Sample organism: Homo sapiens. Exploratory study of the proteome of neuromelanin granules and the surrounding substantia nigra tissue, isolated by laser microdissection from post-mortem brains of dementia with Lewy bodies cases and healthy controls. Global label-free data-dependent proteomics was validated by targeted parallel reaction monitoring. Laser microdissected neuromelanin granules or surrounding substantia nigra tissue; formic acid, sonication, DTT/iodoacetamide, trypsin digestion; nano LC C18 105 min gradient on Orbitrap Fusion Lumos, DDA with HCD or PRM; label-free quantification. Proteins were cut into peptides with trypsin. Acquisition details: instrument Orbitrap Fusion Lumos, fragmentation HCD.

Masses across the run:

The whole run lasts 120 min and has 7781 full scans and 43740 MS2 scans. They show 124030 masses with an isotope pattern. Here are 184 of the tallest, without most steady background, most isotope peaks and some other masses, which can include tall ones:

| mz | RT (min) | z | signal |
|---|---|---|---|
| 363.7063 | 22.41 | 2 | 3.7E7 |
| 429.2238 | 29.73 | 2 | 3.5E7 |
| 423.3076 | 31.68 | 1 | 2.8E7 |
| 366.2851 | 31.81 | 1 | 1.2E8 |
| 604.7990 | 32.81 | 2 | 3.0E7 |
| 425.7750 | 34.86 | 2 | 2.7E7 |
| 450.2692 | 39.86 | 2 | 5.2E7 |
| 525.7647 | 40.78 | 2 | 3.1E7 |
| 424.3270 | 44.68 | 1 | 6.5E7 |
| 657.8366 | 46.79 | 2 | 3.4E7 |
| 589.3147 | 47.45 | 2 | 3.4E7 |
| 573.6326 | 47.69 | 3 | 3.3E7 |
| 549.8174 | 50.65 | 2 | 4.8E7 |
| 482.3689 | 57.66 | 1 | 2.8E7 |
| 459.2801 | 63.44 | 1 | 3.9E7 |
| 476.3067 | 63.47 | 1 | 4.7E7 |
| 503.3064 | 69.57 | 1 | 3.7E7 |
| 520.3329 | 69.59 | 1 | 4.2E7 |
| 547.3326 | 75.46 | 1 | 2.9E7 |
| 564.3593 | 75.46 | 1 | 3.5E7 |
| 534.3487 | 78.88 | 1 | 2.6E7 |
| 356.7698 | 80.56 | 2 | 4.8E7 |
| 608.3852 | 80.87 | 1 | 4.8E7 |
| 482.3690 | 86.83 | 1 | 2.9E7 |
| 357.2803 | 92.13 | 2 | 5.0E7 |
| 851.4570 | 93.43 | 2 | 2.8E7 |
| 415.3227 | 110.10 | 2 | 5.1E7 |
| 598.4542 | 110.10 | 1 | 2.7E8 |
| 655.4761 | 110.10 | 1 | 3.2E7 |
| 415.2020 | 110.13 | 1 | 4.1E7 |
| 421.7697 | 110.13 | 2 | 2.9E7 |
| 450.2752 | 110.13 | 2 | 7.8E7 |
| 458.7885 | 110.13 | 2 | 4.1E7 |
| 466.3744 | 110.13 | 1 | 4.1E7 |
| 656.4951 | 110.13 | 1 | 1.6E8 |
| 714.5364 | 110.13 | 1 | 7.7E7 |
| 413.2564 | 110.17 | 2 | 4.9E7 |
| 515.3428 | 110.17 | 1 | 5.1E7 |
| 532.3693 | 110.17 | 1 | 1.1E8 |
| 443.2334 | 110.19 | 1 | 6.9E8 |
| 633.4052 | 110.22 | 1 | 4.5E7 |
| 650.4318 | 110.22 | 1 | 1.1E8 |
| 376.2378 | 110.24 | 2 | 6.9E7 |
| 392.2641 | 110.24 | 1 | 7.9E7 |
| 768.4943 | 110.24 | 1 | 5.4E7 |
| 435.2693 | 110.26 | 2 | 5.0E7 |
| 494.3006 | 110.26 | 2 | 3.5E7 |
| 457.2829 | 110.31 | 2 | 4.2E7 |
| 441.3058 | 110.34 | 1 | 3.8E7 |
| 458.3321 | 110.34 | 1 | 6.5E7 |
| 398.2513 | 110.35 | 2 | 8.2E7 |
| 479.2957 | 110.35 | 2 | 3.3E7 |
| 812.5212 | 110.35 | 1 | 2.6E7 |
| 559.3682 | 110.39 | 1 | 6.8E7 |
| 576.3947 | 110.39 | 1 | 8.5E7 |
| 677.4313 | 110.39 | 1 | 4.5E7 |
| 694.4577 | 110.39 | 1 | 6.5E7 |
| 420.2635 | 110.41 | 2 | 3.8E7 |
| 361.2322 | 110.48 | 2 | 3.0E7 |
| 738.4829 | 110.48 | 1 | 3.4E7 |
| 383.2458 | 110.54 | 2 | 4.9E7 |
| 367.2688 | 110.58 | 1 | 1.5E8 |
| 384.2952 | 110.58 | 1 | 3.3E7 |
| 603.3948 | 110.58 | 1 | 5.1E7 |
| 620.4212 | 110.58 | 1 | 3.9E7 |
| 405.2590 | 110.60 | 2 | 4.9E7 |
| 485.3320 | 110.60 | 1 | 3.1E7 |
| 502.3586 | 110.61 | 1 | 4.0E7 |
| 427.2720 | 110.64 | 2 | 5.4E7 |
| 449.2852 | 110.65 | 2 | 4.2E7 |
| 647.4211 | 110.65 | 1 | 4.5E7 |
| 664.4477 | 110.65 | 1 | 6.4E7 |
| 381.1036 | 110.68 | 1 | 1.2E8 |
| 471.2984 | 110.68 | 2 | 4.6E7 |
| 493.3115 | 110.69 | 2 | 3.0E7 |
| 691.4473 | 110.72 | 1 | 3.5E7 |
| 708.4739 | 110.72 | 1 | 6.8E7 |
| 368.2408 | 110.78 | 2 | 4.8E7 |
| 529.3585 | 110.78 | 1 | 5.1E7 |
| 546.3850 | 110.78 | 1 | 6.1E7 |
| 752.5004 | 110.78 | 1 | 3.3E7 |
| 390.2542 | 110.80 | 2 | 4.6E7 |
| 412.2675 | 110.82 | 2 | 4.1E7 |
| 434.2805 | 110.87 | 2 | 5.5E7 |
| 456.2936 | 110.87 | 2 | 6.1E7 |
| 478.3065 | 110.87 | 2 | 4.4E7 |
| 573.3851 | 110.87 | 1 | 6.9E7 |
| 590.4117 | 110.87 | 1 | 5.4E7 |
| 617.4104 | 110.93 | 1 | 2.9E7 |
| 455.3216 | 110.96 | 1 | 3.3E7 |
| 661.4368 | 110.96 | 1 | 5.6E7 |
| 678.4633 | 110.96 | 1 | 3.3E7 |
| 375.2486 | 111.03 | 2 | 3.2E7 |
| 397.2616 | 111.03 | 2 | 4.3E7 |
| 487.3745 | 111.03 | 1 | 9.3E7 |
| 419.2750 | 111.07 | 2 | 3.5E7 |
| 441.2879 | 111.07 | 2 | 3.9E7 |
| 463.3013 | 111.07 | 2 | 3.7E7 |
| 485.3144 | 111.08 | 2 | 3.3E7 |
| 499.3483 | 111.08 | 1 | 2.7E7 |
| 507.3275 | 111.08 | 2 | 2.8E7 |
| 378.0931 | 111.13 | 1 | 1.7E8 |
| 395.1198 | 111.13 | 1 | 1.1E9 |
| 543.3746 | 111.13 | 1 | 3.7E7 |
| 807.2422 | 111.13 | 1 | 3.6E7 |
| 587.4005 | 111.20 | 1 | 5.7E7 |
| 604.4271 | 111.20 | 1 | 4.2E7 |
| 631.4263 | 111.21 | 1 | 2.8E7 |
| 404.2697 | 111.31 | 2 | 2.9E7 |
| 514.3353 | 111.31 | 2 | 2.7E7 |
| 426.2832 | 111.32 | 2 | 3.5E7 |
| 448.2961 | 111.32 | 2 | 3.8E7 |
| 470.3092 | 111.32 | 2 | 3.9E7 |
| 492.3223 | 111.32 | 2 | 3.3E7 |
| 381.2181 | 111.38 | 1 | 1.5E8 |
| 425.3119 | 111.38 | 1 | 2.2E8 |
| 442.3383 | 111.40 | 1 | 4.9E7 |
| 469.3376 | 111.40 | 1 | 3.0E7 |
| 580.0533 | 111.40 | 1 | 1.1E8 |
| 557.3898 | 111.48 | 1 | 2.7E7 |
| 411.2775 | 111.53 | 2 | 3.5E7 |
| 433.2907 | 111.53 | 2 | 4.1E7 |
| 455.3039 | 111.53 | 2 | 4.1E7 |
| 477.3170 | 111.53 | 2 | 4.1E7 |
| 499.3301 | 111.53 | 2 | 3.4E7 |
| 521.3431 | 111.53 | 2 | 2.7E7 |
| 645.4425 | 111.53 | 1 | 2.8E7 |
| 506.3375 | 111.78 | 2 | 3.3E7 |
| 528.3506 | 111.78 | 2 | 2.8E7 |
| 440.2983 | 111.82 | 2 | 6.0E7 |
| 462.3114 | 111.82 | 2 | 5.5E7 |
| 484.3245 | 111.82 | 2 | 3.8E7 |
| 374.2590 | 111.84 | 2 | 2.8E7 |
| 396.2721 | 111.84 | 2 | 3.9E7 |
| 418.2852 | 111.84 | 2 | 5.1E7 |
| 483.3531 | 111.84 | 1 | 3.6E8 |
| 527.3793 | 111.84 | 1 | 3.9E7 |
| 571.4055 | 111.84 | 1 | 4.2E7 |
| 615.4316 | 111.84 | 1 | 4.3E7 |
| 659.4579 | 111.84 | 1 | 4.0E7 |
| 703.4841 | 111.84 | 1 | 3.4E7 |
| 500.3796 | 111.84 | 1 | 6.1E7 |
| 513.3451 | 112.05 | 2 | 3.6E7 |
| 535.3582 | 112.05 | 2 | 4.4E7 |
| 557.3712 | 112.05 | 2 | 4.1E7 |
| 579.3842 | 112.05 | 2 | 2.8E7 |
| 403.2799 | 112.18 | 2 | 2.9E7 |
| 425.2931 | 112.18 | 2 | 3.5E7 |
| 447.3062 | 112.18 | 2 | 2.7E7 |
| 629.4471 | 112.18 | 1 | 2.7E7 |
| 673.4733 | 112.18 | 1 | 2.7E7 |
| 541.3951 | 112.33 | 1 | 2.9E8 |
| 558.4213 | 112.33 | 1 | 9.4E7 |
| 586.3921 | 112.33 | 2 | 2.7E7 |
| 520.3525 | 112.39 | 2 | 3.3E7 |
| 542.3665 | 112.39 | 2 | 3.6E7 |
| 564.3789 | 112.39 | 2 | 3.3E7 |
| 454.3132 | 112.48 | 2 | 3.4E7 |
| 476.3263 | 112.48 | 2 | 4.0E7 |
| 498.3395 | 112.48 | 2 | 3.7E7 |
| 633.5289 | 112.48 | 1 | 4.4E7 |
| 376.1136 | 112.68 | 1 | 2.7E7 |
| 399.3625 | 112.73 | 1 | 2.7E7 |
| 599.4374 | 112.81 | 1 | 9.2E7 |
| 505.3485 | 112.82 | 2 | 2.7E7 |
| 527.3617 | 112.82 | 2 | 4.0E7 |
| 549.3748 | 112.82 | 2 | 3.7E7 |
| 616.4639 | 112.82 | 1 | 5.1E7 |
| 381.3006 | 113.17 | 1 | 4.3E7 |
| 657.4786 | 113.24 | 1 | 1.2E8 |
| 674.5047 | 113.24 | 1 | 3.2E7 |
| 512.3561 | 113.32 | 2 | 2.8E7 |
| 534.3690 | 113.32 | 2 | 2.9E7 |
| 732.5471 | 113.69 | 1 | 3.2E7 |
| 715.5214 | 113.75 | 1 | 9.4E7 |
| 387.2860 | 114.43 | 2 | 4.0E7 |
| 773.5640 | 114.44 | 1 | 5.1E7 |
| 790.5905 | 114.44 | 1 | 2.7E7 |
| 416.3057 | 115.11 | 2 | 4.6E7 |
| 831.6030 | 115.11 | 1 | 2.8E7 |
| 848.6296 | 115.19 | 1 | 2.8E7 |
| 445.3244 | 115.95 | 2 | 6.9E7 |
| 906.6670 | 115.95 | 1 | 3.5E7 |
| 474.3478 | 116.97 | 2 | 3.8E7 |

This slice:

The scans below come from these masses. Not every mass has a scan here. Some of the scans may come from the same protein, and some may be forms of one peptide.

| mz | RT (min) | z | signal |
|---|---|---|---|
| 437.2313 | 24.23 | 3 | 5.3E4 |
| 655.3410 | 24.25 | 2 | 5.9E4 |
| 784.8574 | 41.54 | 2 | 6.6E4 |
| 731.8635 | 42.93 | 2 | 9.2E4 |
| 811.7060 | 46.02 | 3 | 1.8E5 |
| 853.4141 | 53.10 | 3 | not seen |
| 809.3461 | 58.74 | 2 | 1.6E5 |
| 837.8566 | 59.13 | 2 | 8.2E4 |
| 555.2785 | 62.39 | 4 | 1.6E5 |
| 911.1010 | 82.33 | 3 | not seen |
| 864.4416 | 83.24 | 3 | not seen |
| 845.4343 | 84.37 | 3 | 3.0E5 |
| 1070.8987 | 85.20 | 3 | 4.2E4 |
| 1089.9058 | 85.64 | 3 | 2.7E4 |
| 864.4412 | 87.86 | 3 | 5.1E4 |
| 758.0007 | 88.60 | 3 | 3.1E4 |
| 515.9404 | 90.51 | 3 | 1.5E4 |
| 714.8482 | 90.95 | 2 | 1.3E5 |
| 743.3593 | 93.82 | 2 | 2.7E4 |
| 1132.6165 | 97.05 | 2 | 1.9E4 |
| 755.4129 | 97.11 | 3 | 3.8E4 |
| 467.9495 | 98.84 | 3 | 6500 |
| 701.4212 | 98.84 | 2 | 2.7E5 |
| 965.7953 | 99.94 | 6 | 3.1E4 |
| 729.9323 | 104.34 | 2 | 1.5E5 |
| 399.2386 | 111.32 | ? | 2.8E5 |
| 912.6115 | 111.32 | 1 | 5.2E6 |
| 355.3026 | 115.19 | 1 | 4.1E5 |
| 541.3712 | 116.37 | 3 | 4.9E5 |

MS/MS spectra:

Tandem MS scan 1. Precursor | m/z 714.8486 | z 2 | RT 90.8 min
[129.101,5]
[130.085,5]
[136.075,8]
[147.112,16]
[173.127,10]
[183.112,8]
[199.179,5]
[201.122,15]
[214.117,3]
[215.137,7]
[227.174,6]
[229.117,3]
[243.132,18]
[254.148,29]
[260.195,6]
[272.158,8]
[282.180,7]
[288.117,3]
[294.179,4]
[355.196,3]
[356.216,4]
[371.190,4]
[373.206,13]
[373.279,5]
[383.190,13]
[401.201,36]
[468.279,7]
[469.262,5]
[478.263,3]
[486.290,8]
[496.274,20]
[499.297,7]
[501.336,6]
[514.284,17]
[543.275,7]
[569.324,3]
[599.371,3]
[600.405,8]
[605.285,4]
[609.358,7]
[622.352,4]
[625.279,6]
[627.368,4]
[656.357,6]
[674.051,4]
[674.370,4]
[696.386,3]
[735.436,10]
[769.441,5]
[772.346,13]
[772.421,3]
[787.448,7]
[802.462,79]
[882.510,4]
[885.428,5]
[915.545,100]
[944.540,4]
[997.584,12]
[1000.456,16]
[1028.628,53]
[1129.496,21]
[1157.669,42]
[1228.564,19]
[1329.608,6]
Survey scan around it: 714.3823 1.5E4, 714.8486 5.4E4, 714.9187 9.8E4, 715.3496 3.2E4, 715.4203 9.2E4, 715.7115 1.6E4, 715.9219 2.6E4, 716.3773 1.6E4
Labelled peaks: y(9) = 1129.496; y(10) = 1228.564; y(1) = 147.112; y(8) = 1000.456; b(2) = 201.122; y(6) = 772.346; a(2) = 173.127; b(2)-H2O = 183.112; b(3)-H2O = 282.180; y(11) = 1329.608; y(5) = 625.279; y(7) = 885.428; y(1)-H2O = 129.101; y(1)-NH3 = 130.085; y(2) = 294.179
Sequences that fit:
1. VTVEDLFSEDFK, probability 99%
Likely co-fragmented peptide: GTIEILSDVQLIK (2+), giving y(2) = 260.195; b(3) = 272.158; y(3) = 373.279; b(4) = 401.201; y(4) = 501.336; b(5) = 514.284; y(5) = 600.405; b(6) = 627.368; y(7) = 802.462; y(8) = 915.545; y(9) = 1028.628; y(10) = 1157.669

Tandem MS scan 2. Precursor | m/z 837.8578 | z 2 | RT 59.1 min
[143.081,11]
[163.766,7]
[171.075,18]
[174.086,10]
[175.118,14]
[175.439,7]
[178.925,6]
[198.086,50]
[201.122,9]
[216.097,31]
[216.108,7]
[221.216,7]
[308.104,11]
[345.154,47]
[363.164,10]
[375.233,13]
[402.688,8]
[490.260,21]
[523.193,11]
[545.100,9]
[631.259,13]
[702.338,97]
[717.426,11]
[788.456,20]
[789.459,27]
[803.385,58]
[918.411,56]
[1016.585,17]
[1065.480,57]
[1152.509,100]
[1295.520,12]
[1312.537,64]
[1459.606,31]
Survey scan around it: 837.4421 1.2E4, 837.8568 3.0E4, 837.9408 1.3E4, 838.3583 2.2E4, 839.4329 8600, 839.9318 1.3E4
Labelled peaks: y(10) = 1152.509; y(6) = 702.338; y(11) = 1312.537; y(7) = 803.385; y(9) = 1065.480; y(8) = 918.411; b(2)-H2O = 198.086; b(3)-H2O = 345.154; b(2) = 216.097; y(12) = 1459.606; y(4) = 490.260; y(1) = 175.118; y(3) = 375.233; y(11)-NH3 = 1295.520; int FC[Carbamidomethyl] = 308.104; b(4) = 523.193; b(3) = 363.164; int SI = 201.122
Sequences that fit:
1. [Carbamidomethyl]-GTFC[Carbamidomethyl]SFDTPDDSIR, probability 75%
2. anything else, probability 25%

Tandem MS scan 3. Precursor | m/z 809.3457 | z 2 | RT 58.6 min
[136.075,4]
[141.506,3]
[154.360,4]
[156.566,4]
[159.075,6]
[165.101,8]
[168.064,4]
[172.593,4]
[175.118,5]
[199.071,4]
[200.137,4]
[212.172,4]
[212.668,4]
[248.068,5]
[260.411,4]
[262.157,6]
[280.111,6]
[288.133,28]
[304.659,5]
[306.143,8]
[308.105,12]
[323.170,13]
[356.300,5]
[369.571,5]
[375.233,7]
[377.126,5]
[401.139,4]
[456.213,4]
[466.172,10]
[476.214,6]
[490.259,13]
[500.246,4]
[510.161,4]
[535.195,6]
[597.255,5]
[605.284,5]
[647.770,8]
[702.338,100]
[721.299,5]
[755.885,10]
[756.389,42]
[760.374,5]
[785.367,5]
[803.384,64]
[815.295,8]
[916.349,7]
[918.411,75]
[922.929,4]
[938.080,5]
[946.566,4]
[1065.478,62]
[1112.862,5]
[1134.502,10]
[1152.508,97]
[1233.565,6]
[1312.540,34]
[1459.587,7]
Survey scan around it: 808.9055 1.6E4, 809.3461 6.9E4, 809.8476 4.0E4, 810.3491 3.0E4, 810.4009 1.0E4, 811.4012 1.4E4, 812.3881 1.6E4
Labelled peaks: y(6) = 702.338; y(10) = 1152.508; y(8) = 918.411; y(7) = 803.384; y(9) = 1065.478; y(11) = 1312.540; b(3)-H2O = 288.133; y(4) = 490.259; int FC[Carbamidomethyl] = 308.105; b(4) = 466.172; y(10)-H2O = 1134.502; y(11)-H2O++ = 647.770; b(7) = 815.295; b(3) = 306.143; y(3) = 375.233; b(8) = 916.349; int FC[Carbamidomethyl]-CO = 280.111; b(5)-H2O = 535.195; b(2) = 159.075; int C[Carbamidomethyl]S = 248.068; y(12)-H2O++ = 721.299; y(1) = 175.118; y(7)-H2O = 785.367; y(5) = 605.284; int C[Carbamidomethyl]SFD = 510.161
Sequences that fit:
1. GTFC[Carbamidomethyl]SFDTPDDSIR, probability 99%

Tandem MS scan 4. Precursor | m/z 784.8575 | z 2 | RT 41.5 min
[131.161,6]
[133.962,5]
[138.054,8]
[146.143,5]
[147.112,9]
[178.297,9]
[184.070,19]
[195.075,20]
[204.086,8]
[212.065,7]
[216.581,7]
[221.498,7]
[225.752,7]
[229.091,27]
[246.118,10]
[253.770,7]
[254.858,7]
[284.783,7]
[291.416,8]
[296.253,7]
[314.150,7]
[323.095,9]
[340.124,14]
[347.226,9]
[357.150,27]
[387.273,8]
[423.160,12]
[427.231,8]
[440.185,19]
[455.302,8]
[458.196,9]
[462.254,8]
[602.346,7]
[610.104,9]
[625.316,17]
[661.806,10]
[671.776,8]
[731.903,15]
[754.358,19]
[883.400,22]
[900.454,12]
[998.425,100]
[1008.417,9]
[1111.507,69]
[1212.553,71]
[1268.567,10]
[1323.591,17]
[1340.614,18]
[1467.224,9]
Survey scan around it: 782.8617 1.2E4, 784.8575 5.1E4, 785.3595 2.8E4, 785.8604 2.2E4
Labelled peaks: y(8) = 998.425; y(10) = 1212.553; y(9) = 1111.507; b(3) = 357.150; b(2) = 229.091; y(7) = 883.400; b(4)-H2O = 440.185; y(6) = 754.358; y(11) = 1340.614; y(5) = 625.316; y(11)-NH3 = 1323.591; b(3)-NH3 = 340.124; y(11)-H2O++ = 661.806; y(3) = 347.226; y(1) = 147.112; b(4) = 458.196; y(4) = 462.254; b(2)-NH3 = 212.065
Sequences that fit:
1. [Carbamidomethyl]-GNQTIDEEYDSIK, probability 60%
2. anything else, probability 40%

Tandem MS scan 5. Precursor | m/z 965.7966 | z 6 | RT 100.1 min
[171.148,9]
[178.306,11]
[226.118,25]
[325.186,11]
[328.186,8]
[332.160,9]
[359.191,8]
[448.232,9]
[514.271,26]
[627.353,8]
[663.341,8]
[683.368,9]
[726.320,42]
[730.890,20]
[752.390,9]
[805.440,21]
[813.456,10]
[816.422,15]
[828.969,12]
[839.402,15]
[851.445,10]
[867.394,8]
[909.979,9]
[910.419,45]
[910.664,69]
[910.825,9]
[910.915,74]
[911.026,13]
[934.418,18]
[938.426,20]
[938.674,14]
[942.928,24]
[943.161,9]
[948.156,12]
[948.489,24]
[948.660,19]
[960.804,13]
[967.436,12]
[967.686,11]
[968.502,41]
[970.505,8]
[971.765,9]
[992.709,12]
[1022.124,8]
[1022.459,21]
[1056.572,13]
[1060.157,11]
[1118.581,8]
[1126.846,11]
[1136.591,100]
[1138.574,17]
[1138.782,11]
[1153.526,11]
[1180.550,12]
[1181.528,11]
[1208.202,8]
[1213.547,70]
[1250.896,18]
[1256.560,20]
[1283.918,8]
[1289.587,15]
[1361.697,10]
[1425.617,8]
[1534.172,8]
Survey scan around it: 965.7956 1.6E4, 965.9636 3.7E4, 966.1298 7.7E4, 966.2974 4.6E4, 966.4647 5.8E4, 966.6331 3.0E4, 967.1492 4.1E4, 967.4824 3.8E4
Labelled peaks: no ion series assigned
Sequences that fit: no peptide assigned

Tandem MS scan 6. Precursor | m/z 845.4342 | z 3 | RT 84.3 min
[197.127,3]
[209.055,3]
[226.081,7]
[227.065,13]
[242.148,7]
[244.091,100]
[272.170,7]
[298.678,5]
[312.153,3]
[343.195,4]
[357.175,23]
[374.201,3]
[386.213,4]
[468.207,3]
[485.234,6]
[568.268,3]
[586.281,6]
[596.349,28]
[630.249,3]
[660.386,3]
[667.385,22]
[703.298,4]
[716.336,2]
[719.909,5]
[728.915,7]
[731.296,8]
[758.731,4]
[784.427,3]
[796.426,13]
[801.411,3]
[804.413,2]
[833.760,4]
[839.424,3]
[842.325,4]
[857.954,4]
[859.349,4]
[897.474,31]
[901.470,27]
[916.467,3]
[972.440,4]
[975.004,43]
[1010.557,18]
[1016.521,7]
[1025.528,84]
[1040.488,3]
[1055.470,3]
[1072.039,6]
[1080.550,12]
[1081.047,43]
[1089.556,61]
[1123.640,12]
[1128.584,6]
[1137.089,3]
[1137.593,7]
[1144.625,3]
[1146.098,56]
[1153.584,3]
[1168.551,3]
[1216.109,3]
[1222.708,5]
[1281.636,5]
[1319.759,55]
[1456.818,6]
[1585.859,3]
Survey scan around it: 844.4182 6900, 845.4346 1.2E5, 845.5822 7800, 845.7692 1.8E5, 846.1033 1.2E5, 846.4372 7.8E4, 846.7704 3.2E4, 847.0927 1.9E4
Labelled peaks: b(2) = 244.091; y(18)++ = 1025.528; y(19)++ = 1089.556; y(20)++ = 1146.098; y(12) = 1319.759; y(17)++ = 975.004; y(19)-NH3++ = 1081.047; y(8) = 897.474; y(5) = 596.349; y(16)++ = 901.470; b(3) = 357.175; y(6) = 667.385; y(9) = 1010.557; y(7) = 796.426; b(2)-NH3 = 227.065; y(10) = 1123.640; y(19)-H2O++ = 1080.550; int QL = 242.148; b(2)-H2O = 226.081; y(13)++ = 728.915; y(20)-NH3++ = 1137.593; y(18)-H2O++ = 1016.521; y(2) = 272.170; y(13) = 1456.818; b(5) = 586.281; b(4) = 485.234; y(5)++ = 298.678; y(11) = 1222.708; y(13)-H2O++ = 719.909; y(15)++ = 857.954; int LQT = 343.195; y(3) = 386.213; int PV = 197.127; y(14)-H2O++ = 784.427; b(5)-H2O = 568.268; parent-H2O+++ = 839.424; b(4)-NH3 = 468.207; y(20)-H2O++ = 1137.089; y(12)++ = 660.386; y(14) = 1585.859
Sequences that fit:
1. DQLQTFSEEHPVLLTEAPLNPR, probability 99%

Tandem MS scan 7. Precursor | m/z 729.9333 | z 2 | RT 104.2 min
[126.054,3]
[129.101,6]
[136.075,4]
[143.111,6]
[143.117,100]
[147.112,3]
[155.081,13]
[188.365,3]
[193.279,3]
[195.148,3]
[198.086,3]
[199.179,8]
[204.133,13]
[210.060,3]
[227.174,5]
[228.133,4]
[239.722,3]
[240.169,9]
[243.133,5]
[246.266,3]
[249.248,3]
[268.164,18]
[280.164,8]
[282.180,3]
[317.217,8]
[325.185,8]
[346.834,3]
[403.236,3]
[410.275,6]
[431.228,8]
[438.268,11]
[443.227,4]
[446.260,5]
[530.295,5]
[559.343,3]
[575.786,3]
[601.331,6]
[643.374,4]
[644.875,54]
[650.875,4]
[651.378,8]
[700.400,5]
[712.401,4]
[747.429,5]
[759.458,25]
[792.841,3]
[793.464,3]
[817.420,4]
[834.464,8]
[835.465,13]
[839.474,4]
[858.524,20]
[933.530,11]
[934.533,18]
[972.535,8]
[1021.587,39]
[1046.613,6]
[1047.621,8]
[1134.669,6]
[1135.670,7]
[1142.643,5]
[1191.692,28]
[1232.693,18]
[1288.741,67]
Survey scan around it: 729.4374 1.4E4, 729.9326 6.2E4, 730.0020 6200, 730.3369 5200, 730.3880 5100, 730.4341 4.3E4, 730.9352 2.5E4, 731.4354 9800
Labelled peaks: a(1) = 143.117; y(12) = 1288.741; y(12)++ = 644.875; y(9) = 1021.587; y(11) = 1191.692; y(7) = 759.458; y(8) = 858.524; b(2) = 268.164; int PG = 155.081; y(2) = 204.133; b(4) = 438.268; a(2) = 240.169; int PGIY = 431.228; b(3) = 325.185; y(3) = 317.217; y(10) isotope = 1135.670; a(4) = 410.275; y(10) = 1134.669; y(1)-H2O = 129.101; b(5) = 601.331; b(10) = 1142.643; int PGIYV = 530.295; b(6) = 700.400; y(4) = 446.260; int LE = 243.133; int PGIYVL = 643.374; immonium Y = 136.075; y(5) = 559.343; y(1) = 147.112
Sequences that fit:
1. [Carbamidomethyl]-IPGIYVLSLEIGK, probability 85%
2. anything else, probability 15%

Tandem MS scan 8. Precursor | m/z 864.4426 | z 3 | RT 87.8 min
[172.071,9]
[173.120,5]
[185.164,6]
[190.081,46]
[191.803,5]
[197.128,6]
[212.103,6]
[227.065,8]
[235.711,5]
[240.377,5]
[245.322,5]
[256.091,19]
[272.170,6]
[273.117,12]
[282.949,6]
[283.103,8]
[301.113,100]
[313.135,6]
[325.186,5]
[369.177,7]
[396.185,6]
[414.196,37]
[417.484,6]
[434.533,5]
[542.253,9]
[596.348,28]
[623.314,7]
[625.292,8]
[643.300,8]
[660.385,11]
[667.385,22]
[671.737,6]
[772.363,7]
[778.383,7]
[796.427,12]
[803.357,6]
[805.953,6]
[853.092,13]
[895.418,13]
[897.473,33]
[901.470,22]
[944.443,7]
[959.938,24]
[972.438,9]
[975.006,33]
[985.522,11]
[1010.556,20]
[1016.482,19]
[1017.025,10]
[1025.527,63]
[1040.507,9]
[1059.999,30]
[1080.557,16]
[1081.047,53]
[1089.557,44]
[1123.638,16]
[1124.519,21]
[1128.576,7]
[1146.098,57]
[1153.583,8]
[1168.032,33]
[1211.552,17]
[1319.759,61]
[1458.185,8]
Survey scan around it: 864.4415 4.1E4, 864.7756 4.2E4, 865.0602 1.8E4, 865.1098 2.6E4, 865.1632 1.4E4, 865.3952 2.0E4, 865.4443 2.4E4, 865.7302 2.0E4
Against scan 6, this peptide measures about 57.03 Da heavier. Recurring here: scan 6's y(10), y(12), y(12)++, y(16)++, y(17)++, y(18)++, y(19)++ and y(20)++. Moved by the same mass: scan 6's b(2) to 301.113, b(3) to 414.196, b(4) to 542.253, b(5) to 643.300.
Labelled peaks: b(2) = 301.113; y(18)++ = 1025.527; y(12) = 1319.759; y(20)++ = 1146.098; y(19)-NH3++ = 1081.047; y(19)++ = 1089.557; b(3) = 414.196; y(17)++ = 975.006; y(8) = 897.473; y(5) = 596.348; y(6) = 667.385; y(16)++ = 901.470; y(9) = 1010.556; y(10) = 1123.638; y(19)-H2O++ = 1080.557; y(7) = 796.427; a(2) = 273.117; y(12)++ = 660.385; b(4) = 542.253; b(5)-H2O = 625.292; b(5) = 643.300; b(2)-H2O = 283.103; b(6)-H2O = 772.363; b(3)-H2O = 396.185; y(2) = 272.170; int NP = 212.103; int PV = 197.128; int PLN = 325.186
Sequences that fit:
1. [Carbamidomethyl]-DQLQTFSEEHPVLLTEAPLNPR, probability 60%
2. D[Carbamidomethyl]QLQTFSEEHPVLLTEAPLNPR, probability 10%
3. anything else, probability 30%
Same sequence; the site is what is uncertain.

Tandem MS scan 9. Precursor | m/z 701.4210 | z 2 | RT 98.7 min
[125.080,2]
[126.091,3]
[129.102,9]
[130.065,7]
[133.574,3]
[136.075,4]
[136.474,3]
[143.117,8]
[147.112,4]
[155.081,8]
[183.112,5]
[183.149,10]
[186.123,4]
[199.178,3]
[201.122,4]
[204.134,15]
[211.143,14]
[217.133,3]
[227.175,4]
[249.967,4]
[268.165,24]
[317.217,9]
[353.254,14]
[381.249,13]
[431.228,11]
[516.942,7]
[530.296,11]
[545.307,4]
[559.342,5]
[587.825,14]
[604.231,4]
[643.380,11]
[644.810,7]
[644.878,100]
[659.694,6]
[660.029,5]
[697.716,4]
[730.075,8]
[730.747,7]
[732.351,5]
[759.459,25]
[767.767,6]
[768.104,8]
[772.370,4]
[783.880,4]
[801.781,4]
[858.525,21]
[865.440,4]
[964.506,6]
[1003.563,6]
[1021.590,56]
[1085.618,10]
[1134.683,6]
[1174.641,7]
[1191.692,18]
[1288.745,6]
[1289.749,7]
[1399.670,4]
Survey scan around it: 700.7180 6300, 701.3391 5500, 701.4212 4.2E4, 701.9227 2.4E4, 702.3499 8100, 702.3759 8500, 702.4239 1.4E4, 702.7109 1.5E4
Against scan 7, this peptide measures about 57.02 Da lighter. Shared peaks include that scan's y(5), y(7), y(8), y(9), y(10), y(11), y(12) and y(12)++. Shifted by that mass: that scan's b(2) to 211.143, b(3) to 268.165, b(4) to 381.249, b(6) to 643.380, b(10) to 1085.618.
Labelled peaks: y(12)++ = 644.878; y(9) = 1021.590; y(7) = 759.459; b(3) = 268.165; y(8) = 858.525; y(11) = 1191.692; y(2) = 204.134; a(4) = 353.254; b(2) = 211.143; b(4) = 381.249; int PGIYV = 530.296; int PGIY = 431.228; b(6) = 643.380; b(10) = 1085.618; a(2) = 183.149; y(3) = 317.217; y(1)-H2O = 129.102; int PG = 155.081; y(12) isotope = 1289.749; y(10) = 1134.683; y(12) = 1288.745; y(5) = 559.342; int LS-H2O = 183.112; immonium Y = 136.075; y(2)-H2O = 186.123; int LS = 201.122; y(1) = 147.112
Sequences that fit:
1. IPGIYVLSLEIGK, probability 99%

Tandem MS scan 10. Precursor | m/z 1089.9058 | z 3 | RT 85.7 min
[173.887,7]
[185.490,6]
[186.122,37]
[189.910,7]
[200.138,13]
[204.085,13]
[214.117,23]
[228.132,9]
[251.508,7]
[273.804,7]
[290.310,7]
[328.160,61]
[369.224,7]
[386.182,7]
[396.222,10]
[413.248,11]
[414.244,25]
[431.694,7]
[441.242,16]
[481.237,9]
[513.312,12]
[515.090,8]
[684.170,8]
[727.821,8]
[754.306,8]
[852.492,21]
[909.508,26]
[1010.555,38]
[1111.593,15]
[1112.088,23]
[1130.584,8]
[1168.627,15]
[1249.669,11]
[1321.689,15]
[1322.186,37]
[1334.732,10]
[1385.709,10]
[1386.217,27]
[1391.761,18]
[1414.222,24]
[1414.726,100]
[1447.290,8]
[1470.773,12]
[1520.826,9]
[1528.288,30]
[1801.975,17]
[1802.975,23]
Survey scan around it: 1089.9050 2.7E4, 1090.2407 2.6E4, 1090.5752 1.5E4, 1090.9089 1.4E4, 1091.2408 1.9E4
Labelled peaks: b(3) = 328.160; y(10) = 1010.555; y(25)++ isotope = 1322.186; a(2) = 186.122; y(27)++ isotope = 1386.217; y(9) = 909.508; y(4) = 414.244; y(28)++ = 1414.222; y(21)++ isotope = 1112.088; y(18) isotope = 1802.975; b(2) = 214.117; y(8) = 852.492; y(14) = 1391.761; y(18) = 1801.975; b(4) = 441.242; y(25)++ = 1321.689; y(21)++ = 1111.593; int NI-CO = 200.138; y(5) = 513.312; y(29)++ = 1470.773; a(4) = 413.248; y(23)++ = 1249.669; y(27)++ = 1385.709; y(13) = 1334.732; b(5)-NH3 = 481.237; int NI = 228.132; y(7)-H2O++ = 369.224
Sequences that fit:
1. [Carbamidomethyl]-GVNIGGAGSYIYEKPLAEGPQVTGPIEVPAAR, probability 70%
2. anything else, probability 30%

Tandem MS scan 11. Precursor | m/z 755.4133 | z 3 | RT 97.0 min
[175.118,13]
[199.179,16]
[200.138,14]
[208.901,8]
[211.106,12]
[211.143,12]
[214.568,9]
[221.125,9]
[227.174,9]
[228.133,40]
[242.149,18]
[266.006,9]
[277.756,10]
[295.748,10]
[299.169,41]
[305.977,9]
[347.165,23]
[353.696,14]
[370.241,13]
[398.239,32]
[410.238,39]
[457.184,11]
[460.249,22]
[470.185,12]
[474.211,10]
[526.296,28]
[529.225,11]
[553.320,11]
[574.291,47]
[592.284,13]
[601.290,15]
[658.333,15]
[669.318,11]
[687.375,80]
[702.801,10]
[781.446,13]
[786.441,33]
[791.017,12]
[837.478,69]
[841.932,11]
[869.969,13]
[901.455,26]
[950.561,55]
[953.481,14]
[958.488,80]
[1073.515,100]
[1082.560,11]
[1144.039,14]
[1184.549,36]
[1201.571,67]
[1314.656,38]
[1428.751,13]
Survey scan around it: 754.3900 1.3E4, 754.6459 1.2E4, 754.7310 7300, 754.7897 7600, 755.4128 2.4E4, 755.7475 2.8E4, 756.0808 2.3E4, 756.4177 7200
Labelled peaks: y(10) = 1073.515; y(6) = 687.375; y(9) = 958.488; b(8) = 837.478; y(11) = 1201.571; b(9) = 950.561; y(5) = 574.291; b(3) = 299.169; b(2) = 228.133; y(12) = 1314.656; y(11)-NH3 = 1184.549; y(7) = 786.441; b(4) = 398.239; b(5) = 526.296; y(3) = 347.165; y(4) = 460.249; int LQ = 242.149; int LI-CO = 199.179; y(11)++ = 601.290; a(2) = 200.138; y(11)-H2O++ = 592.284; y(16)++ = 869.969; a(4) = 370.241; y(1) = 175.118; b(2)-NH3 = 211.106; int LI = 227.174
Sequences that fit:
1. VQAVQPTLILQDGDVINLGDR, probability 99%

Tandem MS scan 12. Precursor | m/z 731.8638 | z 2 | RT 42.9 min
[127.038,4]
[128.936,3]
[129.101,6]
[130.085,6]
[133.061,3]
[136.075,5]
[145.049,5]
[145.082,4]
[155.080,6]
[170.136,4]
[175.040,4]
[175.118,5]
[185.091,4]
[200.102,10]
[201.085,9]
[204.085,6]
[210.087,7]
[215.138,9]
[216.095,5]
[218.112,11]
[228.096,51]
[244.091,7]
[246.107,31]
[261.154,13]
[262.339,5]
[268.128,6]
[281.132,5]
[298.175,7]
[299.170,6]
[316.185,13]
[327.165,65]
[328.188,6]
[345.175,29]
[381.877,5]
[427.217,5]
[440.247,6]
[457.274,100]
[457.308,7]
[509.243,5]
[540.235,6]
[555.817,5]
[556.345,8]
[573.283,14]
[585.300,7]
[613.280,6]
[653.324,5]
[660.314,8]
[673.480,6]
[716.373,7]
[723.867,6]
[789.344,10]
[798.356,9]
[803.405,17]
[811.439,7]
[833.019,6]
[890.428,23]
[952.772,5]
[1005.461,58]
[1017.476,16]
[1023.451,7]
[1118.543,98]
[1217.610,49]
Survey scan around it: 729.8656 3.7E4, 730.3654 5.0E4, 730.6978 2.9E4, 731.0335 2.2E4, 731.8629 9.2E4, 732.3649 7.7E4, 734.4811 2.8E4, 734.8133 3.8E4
Labelled peaks: y(4) = 457.274; y(10) = 1118.543; b(3)-H2O = 327.165; y(9) = 1005.461; b(2)-H2O = 228.096; y(11) = 1217.610; b(2) = 246.107; b(3) = 345.175; y(8) = 890.428; y(7) = 803.405; b(5) = 573.283; y(2) = 261.154; a(2) = 218.112; y(5) = 556.345; b(6) = 660.314; y(6) = 716.373; b(4)-H2O = 440.247; y(1)-H2O = 129.101; y(1)-NH3 = 130.085
Sequences that fit:
1. [Carbamidomethyl]-STVIDSSC[Carbamidomethyl]VPVNK, probability 70%
2. anything else, probability 30%

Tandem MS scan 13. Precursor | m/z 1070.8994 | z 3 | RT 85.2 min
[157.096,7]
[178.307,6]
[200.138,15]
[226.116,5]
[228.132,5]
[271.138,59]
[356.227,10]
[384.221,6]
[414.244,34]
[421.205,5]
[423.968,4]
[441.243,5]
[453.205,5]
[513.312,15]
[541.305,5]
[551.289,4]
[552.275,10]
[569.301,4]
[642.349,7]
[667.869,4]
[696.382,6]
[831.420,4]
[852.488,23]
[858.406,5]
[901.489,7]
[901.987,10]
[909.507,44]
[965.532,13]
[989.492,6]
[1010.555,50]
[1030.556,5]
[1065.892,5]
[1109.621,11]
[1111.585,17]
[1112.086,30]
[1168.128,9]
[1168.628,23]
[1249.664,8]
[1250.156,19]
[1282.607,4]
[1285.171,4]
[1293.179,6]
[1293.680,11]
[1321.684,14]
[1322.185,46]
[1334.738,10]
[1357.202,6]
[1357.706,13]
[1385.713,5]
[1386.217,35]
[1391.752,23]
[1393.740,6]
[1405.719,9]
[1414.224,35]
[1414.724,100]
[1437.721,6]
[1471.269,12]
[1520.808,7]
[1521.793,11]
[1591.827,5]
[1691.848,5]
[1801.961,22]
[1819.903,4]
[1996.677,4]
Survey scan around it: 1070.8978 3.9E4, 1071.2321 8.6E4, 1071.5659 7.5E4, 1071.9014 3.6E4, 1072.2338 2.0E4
Labelled peaks: y(28)++ isotope = 1414.724; b(3) = 271.138; y(10) = 1010.555; y(9) = 909.507; y(28)++ = 1414.224; y(4) = 414.244; y(21)++ isotope = 1112.086; y(8) = 852.488; y(14) = 1391.752; y(22)++ isotope = 1168.628; y(18) = 1801.961; y(23)++ isotope = 1250.156; y(21)++ = 1111.585; y(5) = 513.312; int NI-CO = 200.138; y(25)++ = 1321.684; y(19)++ = 965.532; y(26)++ isotope = 1357.706; y(24)++ isotope = 1293.680; y(11) = 1109.621; a(4) = 356.227; y(13) = 1334.738; y(18)++ isotope = 901.987; b(7)-NH3 = 552.275; y(28)-NH3++ = 1405.719; y(22)++ = 1168.128; y(23)++ = 1249.664; b(2) = 157.096; y(18)++ = 901.489; y(15) = 1520.808; y(6) = 642.349; b(4) = 384.221; y(26)++ = 1357.202; y(24)++ = 1293.179; y(14)++ = 696.382; b(11) = 989.492; y(27)++ = 1385.713; a(7) = 541.305; y(16) = 1591.827; b(5) = 441.243; int YEK = 421.205; int NI = 228.132; b(10)-H2O = 858.406; int PQ = 226.116; y(13)++ = 667.869; b(26)++ = 1285.171; b(7)-H2O = 551.289; b(18) = 1819.903; b(7) = 569.301
Sequences that fit:
1. GVNIGGAGSYIYEKPLAEGPQVTGPIEVPAAR, probability 99%

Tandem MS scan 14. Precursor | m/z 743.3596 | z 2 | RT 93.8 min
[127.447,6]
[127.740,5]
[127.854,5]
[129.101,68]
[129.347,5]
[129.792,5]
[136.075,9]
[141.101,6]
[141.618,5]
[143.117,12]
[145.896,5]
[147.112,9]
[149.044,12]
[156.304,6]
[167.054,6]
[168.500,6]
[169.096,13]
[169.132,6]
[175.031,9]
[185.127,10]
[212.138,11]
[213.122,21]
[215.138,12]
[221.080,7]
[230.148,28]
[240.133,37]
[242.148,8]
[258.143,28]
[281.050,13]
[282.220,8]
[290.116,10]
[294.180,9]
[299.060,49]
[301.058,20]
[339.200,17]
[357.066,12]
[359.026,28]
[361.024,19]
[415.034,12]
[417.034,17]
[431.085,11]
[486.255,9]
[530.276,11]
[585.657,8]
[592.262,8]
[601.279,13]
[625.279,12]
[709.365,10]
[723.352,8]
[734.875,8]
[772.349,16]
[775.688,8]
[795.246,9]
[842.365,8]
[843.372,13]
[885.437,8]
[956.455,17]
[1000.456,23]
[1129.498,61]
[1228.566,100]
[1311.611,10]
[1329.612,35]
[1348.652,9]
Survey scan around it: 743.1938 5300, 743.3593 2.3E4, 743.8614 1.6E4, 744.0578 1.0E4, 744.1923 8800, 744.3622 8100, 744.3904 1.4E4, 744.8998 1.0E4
Against scan 1, this peptide measures about 57.02 Da heavier. Shared peaks include that scan's y(2), y(5), y(6), y(7), y(8), y(9), y(10) and y(11). Shifted by that mass: that scan's b(2) to 258.143.
Labelled peaks: y(10) = 1228.566; a(1) = 129.101; y(9) = 1129.498; b(2)-H2O = 240.133; y(11) = 1329.612; b(2) = 258.143; a(2) = 230.148; y(8) = 1000.456; b(3)-H2O = 339.200; y(6) = 772.349; b(5) = 601.279; y(5) = 625.279; y(11)-H2O = 1311.611; b(4) = 486.255; y(2) = 294.180; y(1) = 147.112; y(7) = 885.437
Sequences that fit:
1. [Carbamidomethyl]-VTVEDLFSEDFK, probability 85%
2. anything else, probability 15%

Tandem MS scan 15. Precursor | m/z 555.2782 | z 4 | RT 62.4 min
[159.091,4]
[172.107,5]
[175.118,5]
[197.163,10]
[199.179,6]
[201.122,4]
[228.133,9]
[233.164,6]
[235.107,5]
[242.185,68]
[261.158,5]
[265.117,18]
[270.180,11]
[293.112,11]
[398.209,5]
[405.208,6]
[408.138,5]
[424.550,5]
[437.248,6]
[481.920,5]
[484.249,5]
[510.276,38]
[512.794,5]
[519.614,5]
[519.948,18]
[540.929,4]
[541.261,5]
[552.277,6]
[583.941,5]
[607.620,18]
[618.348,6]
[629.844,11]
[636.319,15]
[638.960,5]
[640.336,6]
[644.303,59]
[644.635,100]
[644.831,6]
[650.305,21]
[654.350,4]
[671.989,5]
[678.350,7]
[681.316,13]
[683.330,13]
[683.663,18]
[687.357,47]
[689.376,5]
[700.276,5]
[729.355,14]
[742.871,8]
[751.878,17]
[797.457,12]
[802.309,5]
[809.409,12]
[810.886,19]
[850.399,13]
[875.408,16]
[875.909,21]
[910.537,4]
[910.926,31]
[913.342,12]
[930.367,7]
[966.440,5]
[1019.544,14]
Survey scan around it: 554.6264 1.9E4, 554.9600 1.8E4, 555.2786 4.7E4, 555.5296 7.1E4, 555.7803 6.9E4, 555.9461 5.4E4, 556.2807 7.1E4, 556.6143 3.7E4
Labelled peaks: a(2) = 242.185; y(8)++ = 510.276; y(14)++ = 910.926; y(13)++ isotope = 875.909; y(15)+++ = 650.305; y(12)++ = 810.886; y(14)+++ = 607.620; int EY-CO = 265.117; y(16)+++ isotope = 683.663; y(13)++ = 875.408; y(10)++ = 636.319; y(8) = 1019.544; y(11)++ = 729.355; y(5) = 681.316; y(16)+++ = 683.330; y(6) = 809.409; b(2) = 270.180; int EY = 293.112; int VQ = 228.133; y(3) = 437.248; y(4) = 552.277; y(6)++ = 405.208; y(13)+++ = 583.941; y(12)+++ isotope = 541.261; y(15)-NH3++ = 966.440; y(1) = 175.118; y(10)+++ = 424.550; y(12)+++ = 540.929; immonium W = 159.091
Sequences that fit:
1. [Carbamidomethyl]-LVQAEYWHDPIKEDVYR, probability 55%
2. anything else, probability 45%

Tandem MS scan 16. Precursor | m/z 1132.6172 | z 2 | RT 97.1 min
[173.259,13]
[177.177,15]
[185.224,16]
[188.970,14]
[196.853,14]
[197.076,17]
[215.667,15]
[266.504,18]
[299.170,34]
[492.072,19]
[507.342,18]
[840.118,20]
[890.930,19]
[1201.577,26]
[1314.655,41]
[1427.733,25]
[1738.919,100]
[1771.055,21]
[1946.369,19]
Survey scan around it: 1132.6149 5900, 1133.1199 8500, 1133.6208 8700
Same neutral mass as scan 11, in a different charge state and at about the same time. The peaks in common include that scan's b(3), y(11) and y(12).
Labelled peaks: y(16) = 1738.919; y(12) = 1314.655; b(3) = 299.170; y(11) = 1201.577; y(13) = 1427.733
Sequences that fit:
1. VQAVQPTLILQDGDVINLGDR, probability 90%

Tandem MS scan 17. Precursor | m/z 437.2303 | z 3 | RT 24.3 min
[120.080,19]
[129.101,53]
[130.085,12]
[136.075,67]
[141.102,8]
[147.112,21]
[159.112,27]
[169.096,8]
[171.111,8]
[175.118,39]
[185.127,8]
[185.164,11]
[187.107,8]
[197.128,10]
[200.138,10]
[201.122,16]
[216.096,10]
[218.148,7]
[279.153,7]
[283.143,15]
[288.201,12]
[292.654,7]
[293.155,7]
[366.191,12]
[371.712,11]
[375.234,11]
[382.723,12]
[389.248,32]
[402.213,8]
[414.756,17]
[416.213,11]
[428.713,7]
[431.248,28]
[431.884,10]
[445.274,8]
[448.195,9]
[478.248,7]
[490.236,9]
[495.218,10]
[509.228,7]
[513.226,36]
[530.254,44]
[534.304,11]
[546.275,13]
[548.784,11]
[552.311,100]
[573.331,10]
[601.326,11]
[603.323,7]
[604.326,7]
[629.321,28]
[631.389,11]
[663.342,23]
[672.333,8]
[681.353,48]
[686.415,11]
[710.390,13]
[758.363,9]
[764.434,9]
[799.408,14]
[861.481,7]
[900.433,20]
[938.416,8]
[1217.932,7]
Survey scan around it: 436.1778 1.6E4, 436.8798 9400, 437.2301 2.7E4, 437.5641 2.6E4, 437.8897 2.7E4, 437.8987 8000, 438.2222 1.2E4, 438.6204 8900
Labelled peaks: y(4) = 552.311; immonium Y = 136.075; y(5) = 681.353; b(5) = 530.254; y(1) = 175.118; b(5)-NH3 = 513.226; y(3) = 389.248; b(6) = 629.321; y(5)-H2O = 663.342; y(2) = 288.201; b(4) = 416.213; a(6) = 601.326; y(4)-H2O = 534.304; b(2) = 200.138; b(7) = 758.363
Sequences that fit:
1. KASENVEYTLR, probability 99%

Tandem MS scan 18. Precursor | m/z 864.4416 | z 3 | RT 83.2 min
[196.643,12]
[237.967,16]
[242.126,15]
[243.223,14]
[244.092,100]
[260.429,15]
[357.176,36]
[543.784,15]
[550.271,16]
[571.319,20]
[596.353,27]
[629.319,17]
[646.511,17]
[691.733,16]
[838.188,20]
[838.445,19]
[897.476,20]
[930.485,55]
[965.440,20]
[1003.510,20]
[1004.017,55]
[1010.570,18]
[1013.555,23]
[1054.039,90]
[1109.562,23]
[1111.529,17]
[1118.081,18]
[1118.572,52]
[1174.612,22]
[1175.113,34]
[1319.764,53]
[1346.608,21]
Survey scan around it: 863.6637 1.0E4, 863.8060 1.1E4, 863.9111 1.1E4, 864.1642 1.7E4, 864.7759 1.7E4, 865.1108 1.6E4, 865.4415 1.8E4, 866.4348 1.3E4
Labelled peaks: b(2) = 244.092; y(18)++ = 1054.039; y(12) = 1319.764; b(3) = 357.176; y(20)++ isotope = 1175.113; y(5) = 596.353; y(19)-NH3++ = 1109.562; y(20)++ = 1174.612; y(8) = 897.476; y(17)++ = 1003.510; y(19)++ = 1118.081; y(9) = 1010.570
Sequences that fit:
1. DQLQTFSEEH[Carbamidomethyl]PVLLTEAPLNPR, probability 25%
2. DQLQTFSE[Carbamidomethyl]EHPVLLTEAPLNPR, probability 5%
3. DQLQTFSEE[Carbamidomethyl]HPVLLTEAPLNPR, probability 5%
4. anything else, probability 65%
Same sequence; the site is what is uncertain.

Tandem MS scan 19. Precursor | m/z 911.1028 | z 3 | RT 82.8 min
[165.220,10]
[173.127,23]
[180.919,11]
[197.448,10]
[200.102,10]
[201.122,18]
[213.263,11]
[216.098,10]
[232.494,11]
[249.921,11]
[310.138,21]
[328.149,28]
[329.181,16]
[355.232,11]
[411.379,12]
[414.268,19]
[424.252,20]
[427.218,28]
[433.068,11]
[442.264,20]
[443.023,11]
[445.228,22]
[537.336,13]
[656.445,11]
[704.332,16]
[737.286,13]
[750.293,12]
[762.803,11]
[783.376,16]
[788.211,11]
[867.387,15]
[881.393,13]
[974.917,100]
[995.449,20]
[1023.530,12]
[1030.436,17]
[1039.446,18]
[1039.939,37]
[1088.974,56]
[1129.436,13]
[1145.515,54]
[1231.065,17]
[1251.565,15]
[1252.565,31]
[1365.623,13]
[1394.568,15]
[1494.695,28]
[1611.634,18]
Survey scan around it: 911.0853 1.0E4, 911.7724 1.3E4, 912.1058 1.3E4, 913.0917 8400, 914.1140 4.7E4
Labelled peaks: y(17)++ = 974.917; y(19)++ = 1088.974; y(20)++ = 1145.515; y(18)++ isotope = 1039.939; a(2) = 173.127; b(5)-H2O = 424.252; b(5) = 442.264; a(5) = 414.268; y(18)++ = 1039.446; b(2) = 201.122; y(18)-H2O++ = 1030.436; b(4) = 329.181; y(12) = 1394.568; b(6)-H2O = 537.336; int AGII = 355.232
Sequences that fit:
1. TVAGIIVEPIQSEGGDNH[Carbamidomethyl]ASDDFFR, probability 20%
2. TVAGIIVEPIQSEGGD[Carbamidomethyl]NHASDDFFR, probability 5%
3. TVAGIIVEPIQSEGGDNHASD[Carbamidomethyl]DFFR, probability 5%
4. TVAGIIVEPIQSEGGDNHASDD[Carbamidomethyl]FFR, probability 5%
5. anything else, probability 65%
Same sequence; the site is what is uncertain.

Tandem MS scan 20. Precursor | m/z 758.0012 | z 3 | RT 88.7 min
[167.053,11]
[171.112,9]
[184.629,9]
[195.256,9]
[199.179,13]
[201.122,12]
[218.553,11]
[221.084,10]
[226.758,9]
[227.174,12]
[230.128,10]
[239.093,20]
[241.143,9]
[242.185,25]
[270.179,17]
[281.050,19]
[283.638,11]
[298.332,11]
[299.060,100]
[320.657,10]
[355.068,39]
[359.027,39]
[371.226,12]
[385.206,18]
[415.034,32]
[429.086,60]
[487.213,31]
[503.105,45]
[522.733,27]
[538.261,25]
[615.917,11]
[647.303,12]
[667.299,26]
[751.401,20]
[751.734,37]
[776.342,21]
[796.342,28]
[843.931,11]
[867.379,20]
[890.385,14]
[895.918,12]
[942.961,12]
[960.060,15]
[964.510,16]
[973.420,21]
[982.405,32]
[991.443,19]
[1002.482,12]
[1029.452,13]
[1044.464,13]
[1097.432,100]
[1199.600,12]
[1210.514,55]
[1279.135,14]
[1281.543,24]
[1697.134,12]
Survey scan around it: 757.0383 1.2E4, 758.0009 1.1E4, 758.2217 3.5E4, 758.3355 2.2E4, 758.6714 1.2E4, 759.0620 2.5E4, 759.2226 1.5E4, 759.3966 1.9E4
Labelled peaks: y(9) = 1097.432; y(10) = 1210.514; y(8) = 982.405; y(6) = 796.342; y(5) = 667.299; y(4) = 538.261; a(2) = 242.185; y(11) = 1281.543; b(8)-H2O = 973.420; b(6) = 776.342; y(7) = 867.379; b(3) = 385.206; b(2) = 270.179; b(7) = 890.385; b(9)-H2O = 1044.464; b(5) = 647.303
Sequences that fit:
1. [Carbamidomethyl]-VIDFDENTALDDAEEESFR, probability 65%
2. anything else, probability 35%

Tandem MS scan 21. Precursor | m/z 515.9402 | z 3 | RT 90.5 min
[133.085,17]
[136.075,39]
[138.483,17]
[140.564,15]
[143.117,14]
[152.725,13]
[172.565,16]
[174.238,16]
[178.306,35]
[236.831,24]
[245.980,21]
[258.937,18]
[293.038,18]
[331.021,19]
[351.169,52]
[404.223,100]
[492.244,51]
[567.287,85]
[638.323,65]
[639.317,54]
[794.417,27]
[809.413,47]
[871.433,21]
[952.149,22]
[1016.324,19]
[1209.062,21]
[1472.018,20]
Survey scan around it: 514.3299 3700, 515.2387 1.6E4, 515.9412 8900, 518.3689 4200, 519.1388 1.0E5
Labelled peaks: y(4) = 404.223; y(5) = 567.287; y(6) = 638.323; b(5) = 639.317; a(3) = 351.169; b(4) = 492.244; b(7) = 809.413; immonium Y = 136.075; y(8) = 794.417
Sequences that fit:
1. [Carbamidomethyl]-YSALFLGVAYGATR, probability 75%
2. anything else, probability 25%

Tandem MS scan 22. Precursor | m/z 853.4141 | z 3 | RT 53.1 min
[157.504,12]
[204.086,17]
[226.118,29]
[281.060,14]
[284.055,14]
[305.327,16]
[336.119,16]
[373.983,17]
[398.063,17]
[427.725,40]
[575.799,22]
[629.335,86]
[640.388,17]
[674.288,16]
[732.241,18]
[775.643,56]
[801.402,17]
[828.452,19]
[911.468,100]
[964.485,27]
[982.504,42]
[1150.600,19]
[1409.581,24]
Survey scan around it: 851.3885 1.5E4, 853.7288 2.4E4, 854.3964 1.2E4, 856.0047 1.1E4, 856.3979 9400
Labelled peaks: no ion series assigned
Sequences that fit: unidentified

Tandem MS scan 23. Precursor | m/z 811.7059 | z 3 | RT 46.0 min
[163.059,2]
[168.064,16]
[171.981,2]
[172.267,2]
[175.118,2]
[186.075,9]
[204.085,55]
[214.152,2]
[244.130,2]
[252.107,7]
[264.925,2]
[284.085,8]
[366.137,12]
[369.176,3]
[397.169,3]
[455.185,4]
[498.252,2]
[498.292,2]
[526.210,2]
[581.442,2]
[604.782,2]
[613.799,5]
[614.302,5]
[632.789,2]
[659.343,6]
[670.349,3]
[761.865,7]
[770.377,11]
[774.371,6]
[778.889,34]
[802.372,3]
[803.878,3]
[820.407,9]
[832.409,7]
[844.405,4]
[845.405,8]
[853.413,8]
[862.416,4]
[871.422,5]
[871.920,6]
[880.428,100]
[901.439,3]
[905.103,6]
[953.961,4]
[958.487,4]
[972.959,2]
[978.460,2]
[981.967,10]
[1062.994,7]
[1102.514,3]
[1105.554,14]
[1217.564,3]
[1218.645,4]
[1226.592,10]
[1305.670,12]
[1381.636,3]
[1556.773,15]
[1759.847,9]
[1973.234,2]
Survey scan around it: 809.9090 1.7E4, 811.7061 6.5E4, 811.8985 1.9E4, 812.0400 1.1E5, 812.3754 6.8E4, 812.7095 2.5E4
Labelled peaks: b(8)-H2O = 880.428; ox HexNAc = 204.085; Y0++ = 778.889; ox HexNAc-2H2O = 168.064; Y0 = 1556.773; y(9) = 1105.554; y(11) = 1305.670; ox HexHexNAc = 366.137; Y2++ = 981.967; Y1 = 1759.847; ox HexNAc-H2O = 186.075; y(7) = 845.405; b(2) = 252.107; Y3++ = 1062.994; y(5) = 659.343; y(6) = 774.371; y(8) = 958.487; y(10) = 1218.645; y(1) = 175.118
Sequences that fit:
1. NHSIFLADINQER carrying about 876 Da of N-glycan of unsettled composition, probability 90%

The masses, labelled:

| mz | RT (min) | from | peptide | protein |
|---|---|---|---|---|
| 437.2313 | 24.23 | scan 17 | KASENVEYTLR | SLC2A13 |
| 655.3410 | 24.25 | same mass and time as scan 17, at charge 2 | KASENVEYTLR | SLC2A13 |
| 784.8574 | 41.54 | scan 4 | [Carbamidomethyl]-GNQTIDEEYDSIK (uncertain) | SLC2A13, if the peptide is right |
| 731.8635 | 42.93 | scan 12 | [Carbamidomethyl]-STVIDSSC[Carbamidomethyl]VPVNK (uncertain) | SLC2A13, if the peptide is right |
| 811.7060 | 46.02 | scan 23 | NHSIFLADINQER, glycosylated (about 876 Da of glycan, composition uncertain) | PPT1 |
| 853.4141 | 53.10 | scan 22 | no label | - |
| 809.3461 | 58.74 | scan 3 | GTFC[Carbamidomethyl]SFDTPDDSIR | ABAT |
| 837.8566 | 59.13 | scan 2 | [Carbamidomethyl]-GTFC[Carbamidomethyl]SFDTPDDSIR (uncertain) | ABAT, if the peptide is right |
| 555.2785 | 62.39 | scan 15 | [Carbamidomethyl]-LVQAEYWHDPIKEDVYR (uncertain) | PPT1, if the peptide is right |
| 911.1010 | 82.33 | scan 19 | TVAGIIVEPIQSEGGDNH[Carbamidomethyl]ASDDFFR (only a guess) | ABAT, if the peptide is right |
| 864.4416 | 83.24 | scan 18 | DQLQTFSEEH[Carbamidomethyl]PVLLTEAPLNPR (only a guess) | ACTR1A, if the peptide is right |
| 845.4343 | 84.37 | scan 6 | DQLQTFSEEHPVLLTEAPLNPR | ACTR1A |
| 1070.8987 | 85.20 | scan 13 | GVNIGGAGSYIYEKPLAEGPQVTGPIEVPAAR | CRIP2 |
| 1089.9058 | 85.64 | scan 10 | [Carbamidomethyl]-GVNIGGAGSYIYEKPLAEGPQVTGPIEVPAAR (uncertain) | CRIP2, if the peptide is right |
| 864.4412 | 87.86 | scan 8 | [Carbamidomethyl]-DQLQTFSEEHPVLLTEAPLNPR (uncertain) | ACTR1A, if the peptide is right |
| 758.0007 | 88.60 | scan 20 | [Carbamidomethyl]-VIDFDENTALDDAEEESFR (uncertain) | RCN2, if the peptide is right |
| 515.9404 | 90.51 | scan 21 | [Carbamidomethyl]-YSALFLGVAYGATR (uncertain) | ATP5ME, if the peptide is right |
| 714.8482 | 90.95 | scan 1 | VTVEDLFSEDFK | DPP6 |
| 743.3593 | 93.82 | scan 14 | [Carbamidomethyl]-VTVEDLFSEDFK | DPP6 |
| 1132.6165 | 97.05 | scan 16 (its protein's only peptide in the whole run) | VQAVQPTLILQDGDVINLGDR | MBLAC2 (rests on one peptide) |
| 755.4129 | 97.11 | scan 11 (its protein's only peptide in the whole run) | VQAVQPTLILQDGDVINLGDR | MBLAC2 (rests on one peptide) |
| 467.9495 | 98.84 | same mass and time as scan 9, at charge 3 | IPGIYVLSLEIGK | PPT1 |
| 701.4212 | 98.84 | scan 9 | IPGIYVLSLEIGK | PPT1 |
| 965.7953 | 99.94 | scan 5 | no label | - |
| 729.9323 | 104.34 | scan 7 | [Carbamidomethyl]-IPGIYVLSLEIGK | PPT1 |
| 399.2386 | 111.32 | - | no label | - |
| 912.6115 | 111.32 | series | likely an ethoxylated polymer, one of a series with steps of C2H4O | - |
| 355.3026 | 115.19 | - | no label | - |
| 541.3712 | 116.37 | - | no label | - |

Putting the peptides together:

- Scans 7, 9 and 23: 2 peptides of Palmitoyl-protein thioesterase 1 (PPT1, P50897). These scans cover residues 62-74 and 197-209 of its 306 residues. Scan 15 may belong here too.